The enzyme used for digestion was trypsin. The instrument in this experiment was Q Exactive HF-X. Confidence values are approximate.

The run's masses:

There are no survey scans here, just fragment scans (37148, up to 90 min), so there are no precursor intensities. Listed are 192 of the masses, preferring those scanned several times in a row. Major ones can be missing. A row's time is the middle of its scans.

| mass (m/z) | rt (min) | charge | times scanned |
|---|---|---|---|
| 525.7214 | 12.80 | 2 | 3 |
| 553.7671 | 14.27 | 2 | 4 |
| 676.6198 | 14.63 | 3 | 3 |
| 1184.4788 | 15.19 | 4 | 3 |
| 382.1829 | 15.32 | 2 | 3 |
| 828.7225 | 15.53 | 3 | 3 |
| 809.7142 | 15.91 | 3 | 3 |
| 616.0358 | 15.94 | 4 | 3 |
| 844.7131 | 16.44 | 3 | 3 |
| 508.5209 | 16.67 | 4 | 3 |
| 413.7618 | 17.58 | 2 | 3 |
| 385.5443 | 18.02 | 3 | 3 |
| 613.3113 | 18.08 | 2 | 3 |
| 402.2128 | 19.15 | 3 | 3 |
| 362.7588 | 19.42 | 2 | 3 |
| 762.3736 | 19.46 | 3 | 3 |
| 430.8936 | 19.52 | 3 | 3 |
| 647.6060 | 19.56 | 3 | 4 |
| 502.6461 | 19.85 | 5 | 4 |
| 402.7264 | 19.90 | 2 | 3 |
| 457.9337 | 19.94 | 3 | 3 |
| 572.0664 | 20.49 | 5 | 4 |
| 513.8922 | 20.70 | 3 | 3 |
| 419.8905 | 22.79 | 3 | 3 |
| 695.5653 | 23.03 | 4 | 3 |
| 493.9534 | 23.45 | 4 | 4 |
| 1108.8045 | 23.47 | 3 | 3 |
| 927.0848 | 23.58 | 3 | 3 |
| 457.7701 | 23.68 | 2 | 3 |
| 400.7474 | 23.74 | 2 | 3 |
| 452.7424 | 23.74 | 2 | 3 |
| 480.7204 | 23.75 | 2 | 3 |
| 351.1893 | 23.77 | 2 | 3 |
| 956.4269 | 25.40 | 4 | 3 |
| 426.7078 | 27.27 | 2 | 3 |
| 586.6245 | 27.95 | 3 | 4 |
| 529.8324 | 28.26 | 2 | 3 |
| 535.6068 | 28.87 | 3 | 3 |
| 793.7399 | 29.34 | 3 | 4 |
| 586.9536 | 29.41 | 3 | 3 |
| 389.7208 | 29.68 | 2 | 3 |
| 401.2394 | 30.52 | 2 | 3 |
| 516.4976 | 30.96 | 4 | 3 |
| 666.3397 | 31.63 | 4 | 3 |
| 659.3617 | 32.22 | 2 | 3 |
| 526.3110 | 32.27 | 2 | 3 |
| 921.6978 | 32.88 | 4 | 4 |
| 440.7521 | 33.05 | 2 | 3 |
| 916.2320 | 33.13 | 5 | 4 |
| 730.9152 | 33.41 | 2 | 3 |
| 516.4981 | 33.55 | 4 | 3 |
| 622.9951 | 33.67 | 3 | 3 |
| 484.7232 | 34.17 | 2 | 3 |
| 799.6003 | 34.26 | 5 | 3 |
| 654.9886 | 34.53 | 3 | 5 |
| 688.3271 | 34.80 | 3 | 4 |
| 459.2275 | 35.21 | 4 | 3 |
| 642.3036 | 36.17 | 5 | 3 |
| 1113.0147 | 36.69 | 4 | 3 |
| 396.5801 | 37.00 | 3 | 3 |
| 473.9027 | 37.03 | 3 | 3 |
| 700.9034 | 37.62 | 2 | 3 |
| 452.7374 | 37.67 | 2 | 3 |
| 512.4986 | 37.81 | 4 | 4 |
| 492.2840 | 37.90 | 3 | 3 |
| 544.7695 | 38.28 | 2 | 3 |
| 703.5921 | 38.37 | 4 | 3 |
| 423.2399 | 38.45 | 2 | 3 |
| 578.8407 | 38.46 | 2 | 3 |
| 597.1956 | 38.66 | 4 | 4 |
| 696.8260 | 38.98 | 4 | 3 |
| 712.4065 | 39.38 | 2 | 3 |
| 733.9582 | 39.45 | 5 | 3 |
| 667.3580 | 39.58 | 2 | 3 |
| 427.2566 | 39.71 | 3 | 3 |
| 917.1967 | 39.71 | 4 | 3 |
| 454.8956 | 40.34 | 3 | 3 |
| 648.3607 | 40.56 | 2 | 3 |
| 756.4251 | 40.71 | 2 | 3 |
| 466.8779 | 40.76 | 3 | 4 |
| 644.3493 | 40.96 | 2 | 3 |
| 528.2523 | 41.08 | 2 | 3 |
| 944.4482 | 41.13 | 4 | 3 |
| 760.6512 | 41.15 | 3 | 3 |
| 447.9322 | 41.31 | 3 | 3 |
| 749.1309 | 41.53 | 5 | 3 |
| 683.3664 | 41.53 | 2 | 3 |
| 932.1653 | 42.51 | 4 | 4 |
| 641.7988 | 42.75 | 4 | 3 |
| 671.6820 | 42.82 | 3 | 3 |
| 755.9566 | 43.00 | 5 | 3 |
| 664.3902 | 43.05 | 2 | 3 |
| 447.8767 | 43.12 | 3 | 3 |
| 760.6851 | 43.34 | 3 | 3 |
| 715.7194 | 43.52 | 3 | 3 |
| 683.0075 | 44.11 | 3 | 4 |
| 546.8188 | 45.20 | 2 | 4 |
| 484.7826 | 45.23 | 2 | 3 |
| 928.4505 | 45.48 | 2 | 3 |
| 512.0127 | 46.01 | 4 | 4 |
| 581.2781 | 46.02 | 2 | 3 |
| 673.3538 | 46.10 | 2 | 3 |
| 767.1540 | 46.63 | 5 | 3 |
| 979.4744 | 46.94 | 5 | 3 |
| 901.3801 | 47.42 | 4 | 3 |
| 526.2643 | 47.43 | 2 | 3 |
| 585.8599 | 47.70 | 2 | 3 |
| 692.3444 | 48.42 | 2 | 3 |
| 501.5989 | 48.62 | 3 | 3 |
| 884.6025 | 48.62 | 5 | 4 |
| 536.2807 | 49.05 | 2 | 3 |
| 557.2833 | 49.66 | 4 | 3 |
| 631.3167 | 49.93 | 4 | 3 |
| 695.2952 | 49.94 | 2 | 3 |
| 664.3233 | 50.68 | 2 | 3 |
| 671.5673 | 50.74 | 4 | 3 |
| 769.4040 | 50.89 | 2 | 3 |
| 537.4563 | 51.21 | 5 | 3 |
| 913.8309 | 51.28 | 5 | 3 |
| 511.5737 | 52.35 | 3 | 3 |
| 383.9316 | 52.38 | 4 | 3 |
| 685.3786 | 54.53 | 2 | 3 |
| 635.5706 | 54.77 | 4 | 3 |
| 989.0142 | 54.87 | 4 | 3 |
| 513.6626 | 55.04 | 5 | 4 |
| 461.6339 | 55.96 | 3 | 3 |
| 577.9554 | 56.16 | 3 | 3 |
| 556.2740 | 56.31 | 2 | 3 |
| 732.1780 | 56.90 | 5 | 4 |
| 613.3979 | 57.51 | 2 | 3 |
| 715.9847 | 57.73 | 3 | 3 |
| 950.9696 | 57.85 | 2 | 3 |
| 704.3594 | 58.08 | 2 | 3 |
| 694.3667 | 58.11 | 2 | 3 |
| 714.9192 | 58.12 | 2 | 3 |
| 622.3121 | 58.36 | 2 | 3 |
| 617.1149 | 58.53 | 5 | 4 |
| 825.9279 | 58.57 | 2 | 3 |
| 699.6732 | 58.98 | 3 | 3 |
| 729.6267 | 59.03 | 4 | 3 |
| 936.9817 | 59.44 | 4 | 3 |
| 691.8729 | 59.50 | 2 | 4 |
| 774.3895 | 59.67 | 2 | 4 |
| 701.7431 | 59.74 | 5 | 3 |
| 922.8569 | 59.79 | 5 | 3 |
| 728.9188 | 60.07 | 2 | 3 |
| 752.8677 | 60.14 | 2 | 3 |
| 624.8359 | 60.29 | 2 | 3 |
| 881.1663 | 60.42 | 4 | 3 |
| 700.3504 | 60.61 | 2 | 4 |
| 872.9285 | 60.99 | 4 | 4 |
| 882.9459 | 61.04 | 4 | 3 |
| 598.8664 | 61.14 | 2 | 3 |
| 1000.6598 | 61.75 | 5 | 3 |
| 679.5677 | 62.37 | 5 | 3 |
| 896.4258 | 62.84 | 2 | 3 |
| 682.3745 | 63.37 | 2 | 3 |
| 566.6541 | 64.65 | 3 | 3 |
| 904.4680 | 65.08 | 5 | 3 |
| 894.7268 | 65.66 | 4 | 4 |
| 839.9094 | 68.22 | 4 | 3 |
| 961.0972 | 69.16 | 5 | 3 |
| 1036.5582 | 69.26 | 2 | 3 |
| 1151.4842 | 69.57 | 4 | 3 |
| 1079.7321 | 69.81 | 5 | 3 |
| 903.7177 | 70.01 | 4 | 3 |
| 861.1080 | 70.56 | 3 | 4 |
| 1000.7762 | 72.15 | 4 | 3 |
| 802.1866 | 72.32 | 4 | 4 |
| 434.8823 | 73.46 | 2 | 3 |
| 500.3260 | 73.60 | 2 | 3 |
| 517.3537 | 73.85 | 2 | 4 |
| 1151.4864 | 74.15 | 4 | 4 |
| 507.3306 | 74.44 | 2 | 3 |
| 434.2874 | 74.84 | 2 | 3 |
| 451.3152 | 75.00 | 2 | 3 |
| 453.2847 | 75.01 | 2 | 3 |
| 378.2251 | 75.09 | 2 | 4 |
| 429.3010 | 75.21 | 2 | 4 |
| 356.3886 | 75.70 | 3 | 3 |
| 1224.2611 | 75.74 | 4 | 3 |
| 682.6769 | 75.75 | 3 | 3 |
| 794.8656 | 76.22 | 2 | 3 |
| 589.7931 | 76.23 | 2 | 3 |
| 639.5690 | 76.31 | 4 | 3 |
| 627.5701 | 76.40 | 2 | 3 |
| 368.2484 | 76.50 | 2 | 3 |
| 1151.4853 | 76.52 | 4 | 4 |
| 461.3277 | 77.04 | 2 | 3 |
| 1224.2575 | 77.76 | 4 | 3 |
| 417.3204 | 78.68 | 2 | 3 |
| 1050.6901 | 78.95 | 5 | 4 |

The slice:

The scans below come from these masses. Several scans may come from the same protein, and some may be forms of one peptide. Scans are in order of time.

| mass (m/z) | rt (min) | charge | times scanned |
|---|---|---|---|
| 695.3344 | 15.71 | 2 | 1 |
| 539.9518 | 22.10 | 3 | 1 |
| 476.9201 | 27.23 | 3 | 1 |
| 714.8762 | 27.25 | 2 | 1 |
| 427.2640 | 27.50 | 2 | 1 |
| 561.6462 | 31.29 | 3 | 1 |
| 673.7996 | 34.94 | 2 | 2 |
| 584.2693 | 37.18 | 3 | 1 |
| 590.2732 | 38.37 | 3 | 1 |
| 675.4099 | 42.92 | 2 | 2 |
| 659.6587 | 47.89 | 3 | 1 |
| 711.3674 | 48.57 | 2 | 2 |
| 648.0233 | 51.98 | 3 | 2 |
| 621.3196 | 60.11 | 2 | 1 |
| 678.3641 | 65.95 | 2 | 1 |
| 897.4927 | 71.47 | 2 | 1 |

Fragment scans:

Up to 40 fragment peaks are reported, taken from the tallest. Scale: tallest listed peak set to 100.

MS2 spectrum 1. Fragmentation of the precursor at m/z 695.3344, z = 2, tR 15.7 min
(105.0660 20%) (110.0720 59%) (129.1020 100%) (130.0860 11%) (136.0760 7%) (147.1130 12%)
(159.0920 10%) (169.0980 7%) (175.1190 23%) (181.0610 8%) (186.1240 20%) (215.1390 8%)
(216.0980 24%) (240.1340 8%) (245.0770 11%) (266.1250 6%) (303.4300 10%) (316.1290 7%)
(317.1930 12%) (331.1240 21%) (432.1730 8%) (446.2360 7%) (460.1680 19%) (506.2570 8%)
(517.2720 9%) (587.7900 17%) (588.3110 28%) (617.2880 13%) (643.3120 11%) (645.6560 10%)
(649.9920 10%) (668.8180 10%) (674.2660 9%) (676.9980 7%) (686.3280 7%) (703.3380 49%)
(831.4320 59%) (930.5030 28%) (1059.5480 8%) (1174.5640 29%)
Annotation: 175.1190 y1, 216.0980 b2, 245.0770 int DE, 317.1930 y3, 331.1240 b3, 432.1730 a4, 446.2360 y4, 460.1680 b4, 517.2720 y5, 587.7900 y11²⁺, 588.3110 y6, 686.3280 prec-H2O²⁺, 703.3380 y7, 831.4320 y8, 930.5030 y9, 1059.5480 y10, 1174.5640 y11
Proposed sequence: SQDEVKDAAEAAR
Chance of being right: 0.99

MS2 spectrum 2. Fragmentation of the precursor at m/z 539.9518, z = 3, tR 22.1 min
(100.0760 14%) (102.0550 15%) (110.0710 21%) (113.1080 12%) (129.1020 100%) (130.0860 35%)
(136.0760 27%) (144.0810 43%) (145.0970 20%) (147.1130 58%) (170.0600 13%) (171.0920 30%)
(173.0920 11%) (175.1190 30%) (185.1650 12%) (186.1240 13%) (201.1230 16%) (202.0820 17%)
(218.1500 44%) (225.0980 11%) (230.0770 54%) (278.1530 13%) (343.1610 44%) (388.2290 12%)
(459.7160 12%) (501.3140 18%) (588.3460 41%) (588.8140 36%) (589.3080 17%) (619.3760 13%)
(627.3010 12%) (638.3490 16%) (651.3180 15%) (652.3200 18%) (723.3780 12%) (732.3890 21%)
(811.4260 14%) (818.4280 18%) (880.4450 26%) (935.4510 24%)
Annotation: 129.1020 y1-H2O, 130.0860 y1-NH3, 147.1130 y1, 201.1230 y2-NH3, 202.0820 a2, 218.1500 y2, 230.0770 b2, 343.1610 b3, 588.8140 y11²⁺, 638.3490 y12²⁺, 732.3890 y7
Proposed sequence: NDLVSATK[Carbamidomethyl]TQVADAK
Chance of being right: 0.35
Competing matches: none of these, 0.65

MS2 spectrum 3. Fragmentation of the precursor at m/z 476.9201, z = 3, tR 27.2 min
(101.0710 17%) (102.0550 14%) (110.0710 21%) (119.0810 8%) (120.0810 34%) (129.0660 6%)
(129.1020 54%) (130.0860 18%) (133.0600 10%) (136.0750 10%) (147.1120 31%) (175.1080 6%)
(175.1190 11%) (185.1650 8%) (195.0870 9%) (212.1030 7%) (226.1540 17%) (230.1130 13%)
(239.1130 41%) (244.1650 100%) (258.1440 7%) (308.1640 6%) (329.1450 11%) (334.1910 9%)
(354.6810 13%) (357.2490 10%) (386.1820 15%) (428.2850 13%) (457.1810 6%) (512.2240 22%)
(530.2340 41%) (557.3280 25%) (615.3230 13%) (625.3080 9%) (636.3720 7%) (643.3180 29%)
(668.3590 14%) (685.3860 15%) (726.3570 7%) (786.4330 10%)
Annotation: 101.0710 imm. Q, 102.0550 imm. E, 110.0710 imm. H, 120.0810 imm. F, 129.1020 y1-H2O, 130.0860 y1-NH3, 147.1120 y1, 212.1030 int TQ-H2O, 226.1540 y2-H2O, 230.1130 int TQ, 239.1130 b2, 244.1650 y2, 258.1440 int SGI, 329.1450 int QEA, 334.1910 y6-H2O²⁺, 357.2490 y3, 386.1820 b3, 428.2850 y4, 512.2240 b5-H2O, 530.2340 b5, 557.3280 y5, 615.3230 a6, 625.3080 b6-H2O, 643.3180 b6, 668.3590 y6-NH3, 685.3860 y6, 726.3570 b7-H2O, 786.4330 y7
Proposed sequence: THFSGITQEALPK
Chance of being right: 0.99

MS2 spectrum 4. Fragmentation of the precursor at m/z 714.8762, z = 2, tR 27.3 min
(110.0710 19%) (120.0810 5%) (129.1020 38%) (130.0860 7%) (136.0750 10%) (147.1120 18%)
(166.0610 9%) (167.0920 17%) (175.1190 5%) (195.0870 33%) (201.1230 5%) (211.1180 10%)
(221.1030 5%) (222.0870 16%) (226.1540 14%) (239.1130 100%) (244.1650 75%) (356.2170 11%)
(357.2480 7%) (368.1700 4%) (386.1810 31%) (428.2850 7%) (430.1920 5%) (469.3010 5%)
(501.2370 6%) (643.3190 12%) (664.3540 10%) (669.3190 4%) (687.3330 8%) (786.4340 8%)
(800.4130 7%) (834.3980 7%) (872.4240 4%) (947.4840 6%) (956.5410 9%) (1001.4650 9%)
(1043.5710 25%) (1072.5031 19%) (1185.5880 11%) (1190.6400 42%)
Same neutral mass as scan 3, in a different charge state and at about the same time. Recurring here: scan 3's b2, b3, b6, y1, y2, y3, y4 and y7.
Annotation: 110.0710 imm. H, 120.0810 imm. F, 129.1020 y1-H2O, 130.0860 y1-NH3, 147.1120 y1, 211.1180 a2, 221.1030 b2-H2O, 226.1540 y2-H2O, 239.1130 b2, 244.1650 y2, 357.2480 y3, 368.1700 b3-H2O, 386.1810 b3, 428.2850 y4, 430.1920 int TQEA, 501.2370 b9²⁺, 643.3190 b6, 664.3540 y12²⁺, 786.4340 y7, 872.4240 b8, 956.5410 y9, 1001.4650 b9, 1043.5710 y10, 1072.5031 b10, 1185.5880 b11, 1190.6400 y11
Proposed sequence: THFSGITQEALPK
Chance of being right: 0.99

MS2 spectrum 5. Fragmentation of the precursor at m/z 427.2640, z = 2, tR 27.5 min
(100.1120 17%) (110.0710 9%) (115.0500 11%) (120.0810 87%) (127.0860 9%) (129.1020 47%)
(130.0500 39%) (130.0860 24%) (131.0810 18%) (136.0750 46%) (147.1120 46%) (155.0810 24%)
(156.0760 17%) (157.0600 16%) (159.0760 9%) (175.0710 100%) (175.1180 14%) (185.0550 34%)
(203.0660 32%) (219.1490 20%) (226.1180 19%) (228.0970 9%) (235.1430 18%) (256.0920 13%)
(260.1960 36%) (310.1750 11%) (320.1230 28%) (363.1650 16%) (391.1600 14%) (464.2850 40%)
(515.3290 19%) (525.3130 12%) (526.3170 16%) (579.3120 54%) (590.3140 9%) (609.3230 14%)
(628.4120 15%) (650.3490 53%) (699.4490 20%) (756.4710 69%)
Annotation: 127.0860 a2, 155.0810 b2, 175.1180 y1, 226.1180 b3, 515.3290 y4, 628.4120 y5, 699.4490 y6, 756.4710 y7
Proposed sequence: PGALVQLR
Chance of being right: 0.99

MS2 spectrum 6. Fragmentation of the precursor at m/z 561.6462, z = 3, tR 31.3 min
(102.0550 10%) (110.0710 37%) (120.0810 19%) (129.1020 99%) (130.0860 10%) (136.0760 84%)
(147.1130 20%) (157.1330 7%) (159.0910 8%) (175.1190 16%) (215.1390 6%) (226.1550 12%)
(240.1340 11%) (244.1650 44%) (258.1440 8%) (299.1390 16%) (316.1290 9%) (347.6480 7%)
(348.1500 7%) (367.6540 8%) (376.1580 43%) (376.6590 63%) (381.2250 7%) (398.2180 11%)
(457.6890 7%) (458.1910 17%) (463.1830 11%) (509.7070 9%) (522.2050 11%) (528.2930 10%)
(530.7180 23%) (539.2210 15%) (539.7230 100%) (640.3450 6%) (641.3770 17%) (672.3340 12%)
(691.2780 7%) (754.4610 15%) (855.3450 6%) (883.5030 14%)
Annotation: 102.0550 imm. E, 110.0710 imm. H, 120.0810 imm. F, 129.1020 y1-H2O, 130.0860 y1-NH3, 147.1130 y1, 159.0910 imm. W, 226.1550 y2-H2O, 240.1340 b2-H2O, 244.1650 y2, 258.1440 b2, 381.2250 y3, 398.2180 int LFH, 528.2930 y4, 641.3770 y5, 672.3340 b5, 754.4610 y6, 883.5030 y7
Proposed sequence: KEWEVKEILFHPK
Chance of being right: 0.99

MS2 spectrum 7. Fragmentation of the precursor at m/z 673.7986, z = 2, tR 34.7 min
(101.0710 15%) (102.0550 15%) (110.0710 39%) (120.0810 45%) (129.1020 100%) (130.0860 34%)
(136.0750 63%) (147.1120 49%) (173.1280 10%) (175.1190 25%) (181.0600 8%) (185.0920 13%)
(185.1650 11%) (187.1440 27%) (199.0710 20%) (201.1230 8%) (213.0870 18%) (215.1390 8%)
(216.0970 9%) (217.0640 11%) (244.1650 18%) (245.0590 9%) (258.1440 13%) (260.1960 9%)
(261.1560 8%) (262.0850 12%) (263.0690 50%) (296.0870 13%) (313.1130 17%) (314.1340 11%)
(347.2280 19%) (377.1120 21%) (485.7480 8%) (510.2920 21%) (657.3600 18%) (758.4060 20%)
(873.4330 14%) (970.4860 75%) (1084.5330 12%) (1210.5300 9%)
Annotation: 120.0810 imm. F, 129.1020 y1-H2O, 130.0860 y1-NH3, 136.0750 imm. Y, 147.1120 y1, 173.1280 int SL-CO, 185.0920 int PD-CO, 199.0710 b2-CH4SO, 201.1230 int SL, 213.0870 int PD, 245.0590 b2-H2O, 260.1960 y2, 263.0690 b2, 313.1130 b3-CH4SO, 314.1340 int PDT, 347.2280 y3, 377.1120 b3, 485.7480 y8²⁺, 510.2920 y4, 657.3600 y5, 758.4060 y6, 873.4330 y7, 970.4860 y8, 1084.5330 y9
Proposed sequence: M[Oxidation]DNPDTFYSLK
Chance of being right: 0.99

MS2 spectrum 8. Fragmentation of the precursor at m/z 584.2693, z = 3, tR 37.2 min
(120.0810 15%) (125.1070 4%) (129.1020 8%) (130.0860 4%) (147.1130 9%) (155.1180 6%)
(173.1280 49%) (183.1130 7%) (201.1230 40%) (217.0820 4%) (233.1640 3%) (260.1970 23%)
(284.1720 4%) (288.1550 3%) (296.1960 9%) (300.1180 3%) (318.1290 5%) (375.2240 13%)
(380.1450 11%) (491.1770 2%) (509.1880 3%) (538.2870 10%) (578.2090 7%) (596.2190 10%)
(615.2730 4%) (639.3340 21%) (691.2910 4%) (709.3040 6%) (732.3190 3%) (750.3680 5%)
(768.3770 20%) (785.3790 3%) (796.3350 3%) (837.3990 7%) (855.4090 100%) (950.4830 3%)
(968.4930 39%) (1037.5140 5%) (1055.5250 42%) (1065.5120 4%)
Annotation: 120.0810 imm. F, 129.1020 y1-H2O, 130.0860 y1-NH3, 147.1130 y1, 233.1640 a2, 284.1720 y2, 615.2730 y5, 732.3190 b7, 785.3790 y7
Proposed sequence: IFTSDAD[Dehydrated]FSGITDDHK
Chance of being right: 0.10
Competing matches: IFTSD[Dehydrated]ADFSGITDDHK, 0.10; IFT[Dehydrated]SDADFSGITDDHK, 0.10; IFTS[Dehydrated]DADFSGITDDHK, 0.05; none of these, 0.65
Positional isomers that this scan does not fully resolve.

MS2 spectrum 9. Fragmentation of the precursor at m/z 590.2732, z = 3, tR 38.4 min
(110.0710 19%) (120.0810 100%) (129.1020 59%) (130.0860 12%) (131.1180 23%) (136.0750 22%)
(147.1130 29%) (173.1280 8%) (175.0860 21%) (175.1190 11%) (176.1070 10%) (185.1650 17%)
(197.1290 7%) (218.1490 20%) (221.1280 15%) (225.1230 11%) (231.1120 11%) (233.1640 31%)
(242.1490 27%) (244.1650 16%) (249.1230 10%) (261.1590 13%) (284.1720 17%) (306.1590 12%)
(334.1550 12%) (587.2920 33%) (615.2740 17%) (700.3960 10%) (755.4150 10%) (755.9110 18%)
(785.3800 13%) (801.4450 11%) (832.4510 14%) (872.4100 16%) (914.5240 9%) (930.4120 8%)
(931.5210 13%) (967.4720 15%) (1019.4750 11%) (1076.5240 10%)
Annotation: 110.0710 imm. H, 120.0810 imm. F, 129.1020 y1-H2O, 130.0860 y1-NH3, 147.1130 y1, 233.1640 a2, 261.1590 b2, 284.1720 y2, 615.2740 y5, 785.3800 y7, 872.4100 y8, 1019.4750 y9
Proposed sequence: IFTSDADFSGITDDHK
Chance of being right: 0.90

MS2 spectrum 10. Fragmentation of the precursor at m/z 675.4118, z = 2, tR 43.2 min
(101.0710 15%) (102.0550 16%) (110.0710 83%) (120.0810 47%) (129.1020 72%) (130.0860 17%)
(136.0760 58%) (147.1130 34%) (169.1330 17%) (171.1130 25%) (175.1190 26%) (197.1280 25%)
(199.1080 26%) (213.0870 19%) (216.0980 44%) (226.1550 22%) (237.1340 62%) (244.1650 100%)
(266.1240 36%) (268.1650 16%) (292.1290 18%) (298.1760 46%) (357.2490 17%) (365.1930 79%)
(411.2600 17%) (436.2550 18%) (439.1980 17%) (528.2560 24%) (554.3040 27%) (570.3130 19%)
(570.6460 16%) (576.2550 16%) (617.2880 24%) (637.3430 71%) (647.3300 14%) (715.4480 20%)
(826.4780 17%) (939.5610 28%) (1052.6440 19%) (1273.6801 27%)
Annotation: 101.0710 imm. Q, 129.1020 y1-H2O, 130.0860 y1-NH3, 147.1130 y1, 171.1130 a2, 199.1080 b2, 226.1550 y2-H2O, 244.1650 y2, 298.1760 b3, 357.2490 y3, 411.2600 b4, 826.4780 y8, 939.5610 y9, 1052.6440 y10
Proposed sequence: TPVILNGQAVLPK
Chance of being right: 0.99

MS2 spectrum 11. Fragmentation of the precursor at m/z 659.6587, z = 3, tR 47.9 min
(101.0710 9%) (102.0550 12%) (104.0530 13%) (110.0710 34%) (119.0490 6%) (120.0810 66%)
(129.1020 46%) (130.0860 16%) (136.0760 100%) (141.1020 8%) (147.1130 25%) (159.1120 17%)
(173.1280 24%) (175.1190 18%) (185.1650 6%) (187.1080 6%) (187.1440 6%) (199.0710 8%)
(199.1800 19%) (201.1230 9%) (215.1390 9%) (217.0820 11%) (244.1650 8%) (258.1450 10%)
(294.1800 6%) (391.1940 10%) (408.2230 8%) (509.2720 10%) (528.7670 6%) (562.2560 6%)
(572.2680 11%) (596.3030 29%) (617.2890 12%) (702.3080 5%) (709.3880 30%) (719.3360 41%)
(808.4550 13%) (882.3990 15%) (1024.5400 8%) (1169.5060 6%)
Annotation: 102.0550 imm. E, 120.0810 imm. F, 129.1020 y1-H2O, 130.0860 y1-NH3, 136.0760 imm. Y, 147.1130 y1, 173.1280 int LS-CO, 199.0710 int SE-H2O, 201.1230 int LS, 217.0820 int SE, 294.1800 y2, 391.1940 y3-NH3, 408.2230 y3, 509.2720 y4, 572.2680 b5, 596.3030 y5, 702.3080 b6-NH3, 709.3880 y6, 719.3360 b6, 808.4550 y7, 882.3990 b7, 1024.5400 y9, 1169.5060 b10
Proposed sequence: KDAE[Carbamidomethyl]AFYASEVLSTNFK
Chance of being right: 0.40
Competing matches: K[Carbamidomethyl]DAEAFYASEVLSTNFK, 0.20; KD[Carbamidomethyl]AEAFYASEVLSTNFK, 0.15; none of these, 0.25
Positional isomers that this scan does not fully resolve.

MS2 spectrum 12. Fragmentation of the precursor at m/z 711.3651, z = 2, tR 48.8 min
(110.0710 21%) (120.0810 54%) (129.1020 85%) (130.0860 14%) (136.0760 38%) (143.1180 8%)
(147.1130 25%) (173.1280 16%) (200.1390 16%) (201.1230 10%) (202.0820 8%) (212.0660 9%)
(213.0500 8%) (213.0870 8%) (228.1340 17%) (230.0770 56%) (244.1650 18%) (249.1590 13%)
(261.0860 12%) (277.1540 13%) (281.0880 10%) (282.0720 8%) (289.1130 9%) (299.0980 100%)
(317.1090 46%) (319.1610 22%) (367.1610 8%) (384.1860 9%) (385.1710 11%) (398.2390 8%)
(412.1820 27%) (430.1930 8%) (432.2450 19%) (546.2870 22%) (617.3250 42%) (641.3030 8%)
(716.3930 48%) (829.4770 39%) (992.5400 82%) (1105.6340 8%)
Annotation: 129.1020 y1-H2O, 130.0860 y1-NH3, 136.0760 imm. Y, 147.1130 y1, 173.1280 int SI-CO, 200.1390 int NI-CO, 201.1230 int SI, 202.0820 a2, 212.0660 b2-H2O, 213.0500 b2-NH3, 228.1340 int NI, 230.0770 b2, 249.1590 int IY-CO, 277.1540 int IY, 289.1130 a3, 299.0980 b3-H2O, 317.1090 b3, 319.1610 y3, 398.2390 int IVAN, 412.1820 b4-H2O, 430.1930 b4, 432.2450 y4, 546.2870 y5, 617.3250 y6, 716.3930 y7, 829.4770 y8, 992.5400 y9, 1105.6340 y10
Proposed sequence: DNSIYIVANIGDK
Chance of being right: 0.99

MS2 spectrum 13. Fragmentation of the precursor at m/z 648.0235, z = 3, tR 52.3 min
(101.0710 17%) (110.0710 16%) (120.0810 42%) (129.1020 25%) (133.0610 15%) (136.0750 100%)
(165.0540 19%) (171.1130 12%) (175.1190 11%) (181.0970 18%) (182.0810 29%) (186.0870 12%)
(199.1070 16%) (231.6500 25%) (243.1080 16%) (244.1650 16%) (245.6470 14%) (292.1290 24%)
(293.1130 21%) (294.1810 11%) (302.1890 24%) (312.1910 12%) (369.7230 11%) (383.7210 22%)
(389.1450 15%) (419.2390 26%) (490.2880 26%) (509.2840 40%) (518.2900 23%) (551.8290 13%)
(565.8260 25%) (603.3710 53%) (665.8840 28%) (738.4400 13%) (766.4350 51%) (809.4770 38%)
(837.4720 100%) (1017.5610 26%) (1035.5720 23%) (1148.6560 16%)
Annotation: 101.0710 imm. Q, 110.0710 imm. H, 136.0750 imm. Y, 171.1130 int VA, 181.0970 int PT-H2O, 182.0810 y1, 186.0870 int AN, 199.1070 int PT, 243.1080 int NQ, 245.6470 b4²⁺, 292.1290 y2-H2O, 293.1130 y2-NH3, 294.1810 int PTI-H2O, 302.1890 b5²⁺, 312.1910 int PTI, 383.7210 b6²⁺, 419.2390 b7²⁺, 490.2880 b4, 509.2840 b9-H2O²⁺, 518.2900 b9²⁺, 565.8260 b10-H2O²⁺, 603.3710 b5, 665.8840 b12-H2O²⁺, 738.4400 a6, 766.4350 b6, 809.4770 a7, 837.4720 b7, 1017.5610 b9-H2O, 1035.5720 b9, 1148.6560 b10
Proposed sequence: RHPVLYAPTILSVANQY
Chance of being right: 0.90

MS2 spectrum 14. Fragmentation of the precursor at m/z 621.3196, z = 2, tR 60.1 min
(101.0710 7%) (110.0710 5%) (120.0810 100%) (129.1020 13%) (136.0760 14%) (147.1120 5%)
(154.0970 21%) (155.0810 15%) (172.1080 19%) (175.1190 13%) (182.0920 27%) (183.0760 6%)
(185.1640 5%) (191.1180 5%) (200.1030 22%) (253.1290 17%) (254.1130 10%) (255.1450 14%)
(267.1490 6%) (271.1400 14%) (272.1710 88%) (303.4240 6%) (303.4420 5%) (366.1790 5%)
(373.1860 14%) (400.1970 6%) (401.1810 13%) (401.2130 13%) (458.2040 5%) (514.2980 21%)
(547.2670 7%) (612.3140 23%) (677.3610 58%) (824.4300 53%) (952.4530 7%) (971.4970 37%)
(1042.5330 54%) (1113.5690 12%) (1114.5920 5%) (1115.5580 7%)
Annotation: 101.0710 a1, 120.0810 imm. F, 136.0760 imm. Y, 172.1080 a2, 175.1190 y1, 182.0920 b2-H2O, 183.0760 b2-NH3, 200.1030 b2, 253.1290 b3-H2O, 254.1130 b3-NH3, 255.1450 y2-NH3, 271.1400 b3, 272.1710 y2, 366.1790 int AFF, 400.1970 b4-H2O, 401.1810 b4-NH3, 401.2130 y3, 458.2040 int FFY, 514.2980 y4, 547.2670 b5-H2O, 612.3140 prec-H2O²⁺, 677.3610 y5, 824.4300 y6, 952.4530 b8-H2O, 971.4970 y7, 1042.5330 y8, 1113.5690 y9
Proposed sequence: QAAFFYLEPR
Chance of being right: 0.99

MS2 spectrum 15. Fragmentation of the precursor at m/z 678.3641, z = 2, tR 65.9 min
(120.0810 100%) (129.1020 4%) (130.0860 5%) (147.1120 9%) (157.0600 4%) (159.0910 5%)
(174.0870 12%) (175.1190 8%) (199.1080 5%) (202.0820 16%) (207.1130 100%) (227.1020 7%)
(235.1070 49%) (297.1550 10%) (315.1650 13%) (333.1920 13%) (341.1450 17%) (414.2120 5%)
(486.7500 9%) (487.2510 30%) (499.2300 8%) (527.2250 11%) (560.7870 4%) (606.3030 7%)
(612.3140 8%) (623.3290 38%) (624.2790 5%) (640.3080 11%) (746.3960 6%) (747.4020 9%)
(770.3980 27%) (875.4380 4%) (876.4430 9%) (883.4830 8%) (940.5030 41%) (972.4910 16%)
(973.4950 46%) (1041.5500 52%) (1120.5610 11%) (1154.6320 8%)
Annotation: 120.0810 imm. F, 174.0870 a2, 175.1190 y1, 202.0820 b2, 297.1550 b3-H2O, 315.1650 b3, 606.3030 y5-NH3, 623.3290 y5, 770.3980 y6, 883.4830 y7, 940.5030 y8, 1041.5500 y9, 1154.6320 y10
Proposed sequence: NSLTGLFPGFFR
Chance of being right: 0.90

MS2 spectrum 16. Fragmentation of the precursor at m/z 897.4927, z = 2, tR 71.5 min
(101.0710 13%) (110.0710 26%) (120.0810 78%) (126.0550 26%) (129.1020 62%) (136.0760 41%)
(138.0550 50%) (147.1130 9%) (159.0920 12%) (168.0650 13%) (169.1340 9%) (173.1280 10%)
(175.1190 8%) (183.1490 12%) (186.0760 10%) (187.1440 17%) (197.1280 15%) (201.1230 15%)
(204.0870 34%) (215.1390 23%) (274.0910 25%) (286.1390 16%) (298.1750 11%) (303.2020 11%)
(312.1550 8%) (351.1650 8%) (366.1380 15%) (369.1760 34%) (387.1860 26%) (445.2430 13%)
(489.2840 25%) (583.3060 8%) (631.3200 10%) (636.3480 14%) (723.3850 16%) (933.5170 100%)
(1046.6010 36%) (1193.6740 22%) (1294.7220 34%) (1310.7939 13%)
Annotation: 120.0810 imm. F, 129.1020 y1-H2O, 147.1130 y1, 159.0920 imm. W, 173.1280 int LS-CO, 187.1440 int LT-CO, 197.1280 int LT-H2O, 201.1230 int LS, 215.1390 int LT, 286.1390 b3, 298.1750 int PLS, 303.2020 y3, 369.1760 b4-H2O, 387.1860 b4, 445.2430 int PLSF, 489.2840 y4, 583.3060 b6-H2O, 631.3200 int PLSFW, 636.3480 y5, 723.3850 y6, 933.5170 y8, 1046.6010 y9, 1193.6740 y10, 1294.7220 y11
Proposed sequence: GDLTLTFLPLSFWGVK
Chance of being right: 0.99

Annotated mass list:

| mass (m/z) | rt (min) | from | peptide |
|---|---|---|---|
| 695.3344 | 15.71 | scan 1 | SQDEVKDAAEAAR |
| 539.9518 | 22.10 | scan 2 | NDLVSATK[Carbamidomethyl]TQVADAK (only a guess) |
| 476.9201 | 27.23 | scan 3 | THFSGITQEALPK |
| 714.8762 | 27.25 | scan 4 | THFSGITQEALPK |
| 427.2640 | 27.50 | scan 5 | PGALVQLR |
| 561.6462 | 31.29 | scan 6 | KEWEVKEILFHPK |
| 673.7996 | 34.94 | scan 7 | M[Oxidation]DNPDTFYSLK |
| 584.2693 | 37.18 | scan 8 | IFTSDAD[Dehydrated]FSGITDDHK (only a guess) |
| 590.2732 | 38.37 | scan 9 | IFTSDADFSGITDDHK |
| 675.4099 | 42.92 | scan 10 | TPVILNGQAVLPK |
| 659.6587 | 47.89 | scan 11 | KDAE[Carbamidomethyl]AFYASEVLSTNFK (only a guess) |
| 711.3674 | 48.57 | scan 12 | DNSIYIVANIGDK |
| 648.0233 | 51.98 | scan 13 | RHPVLYAPTILSVANQY |
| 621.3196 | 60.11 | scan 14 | QAAFFYLEPR |
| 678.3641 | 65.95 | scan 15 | NSLTGLFPGFFR |
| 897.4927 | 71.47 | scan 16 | GDLTLTFLPLSFWGVK |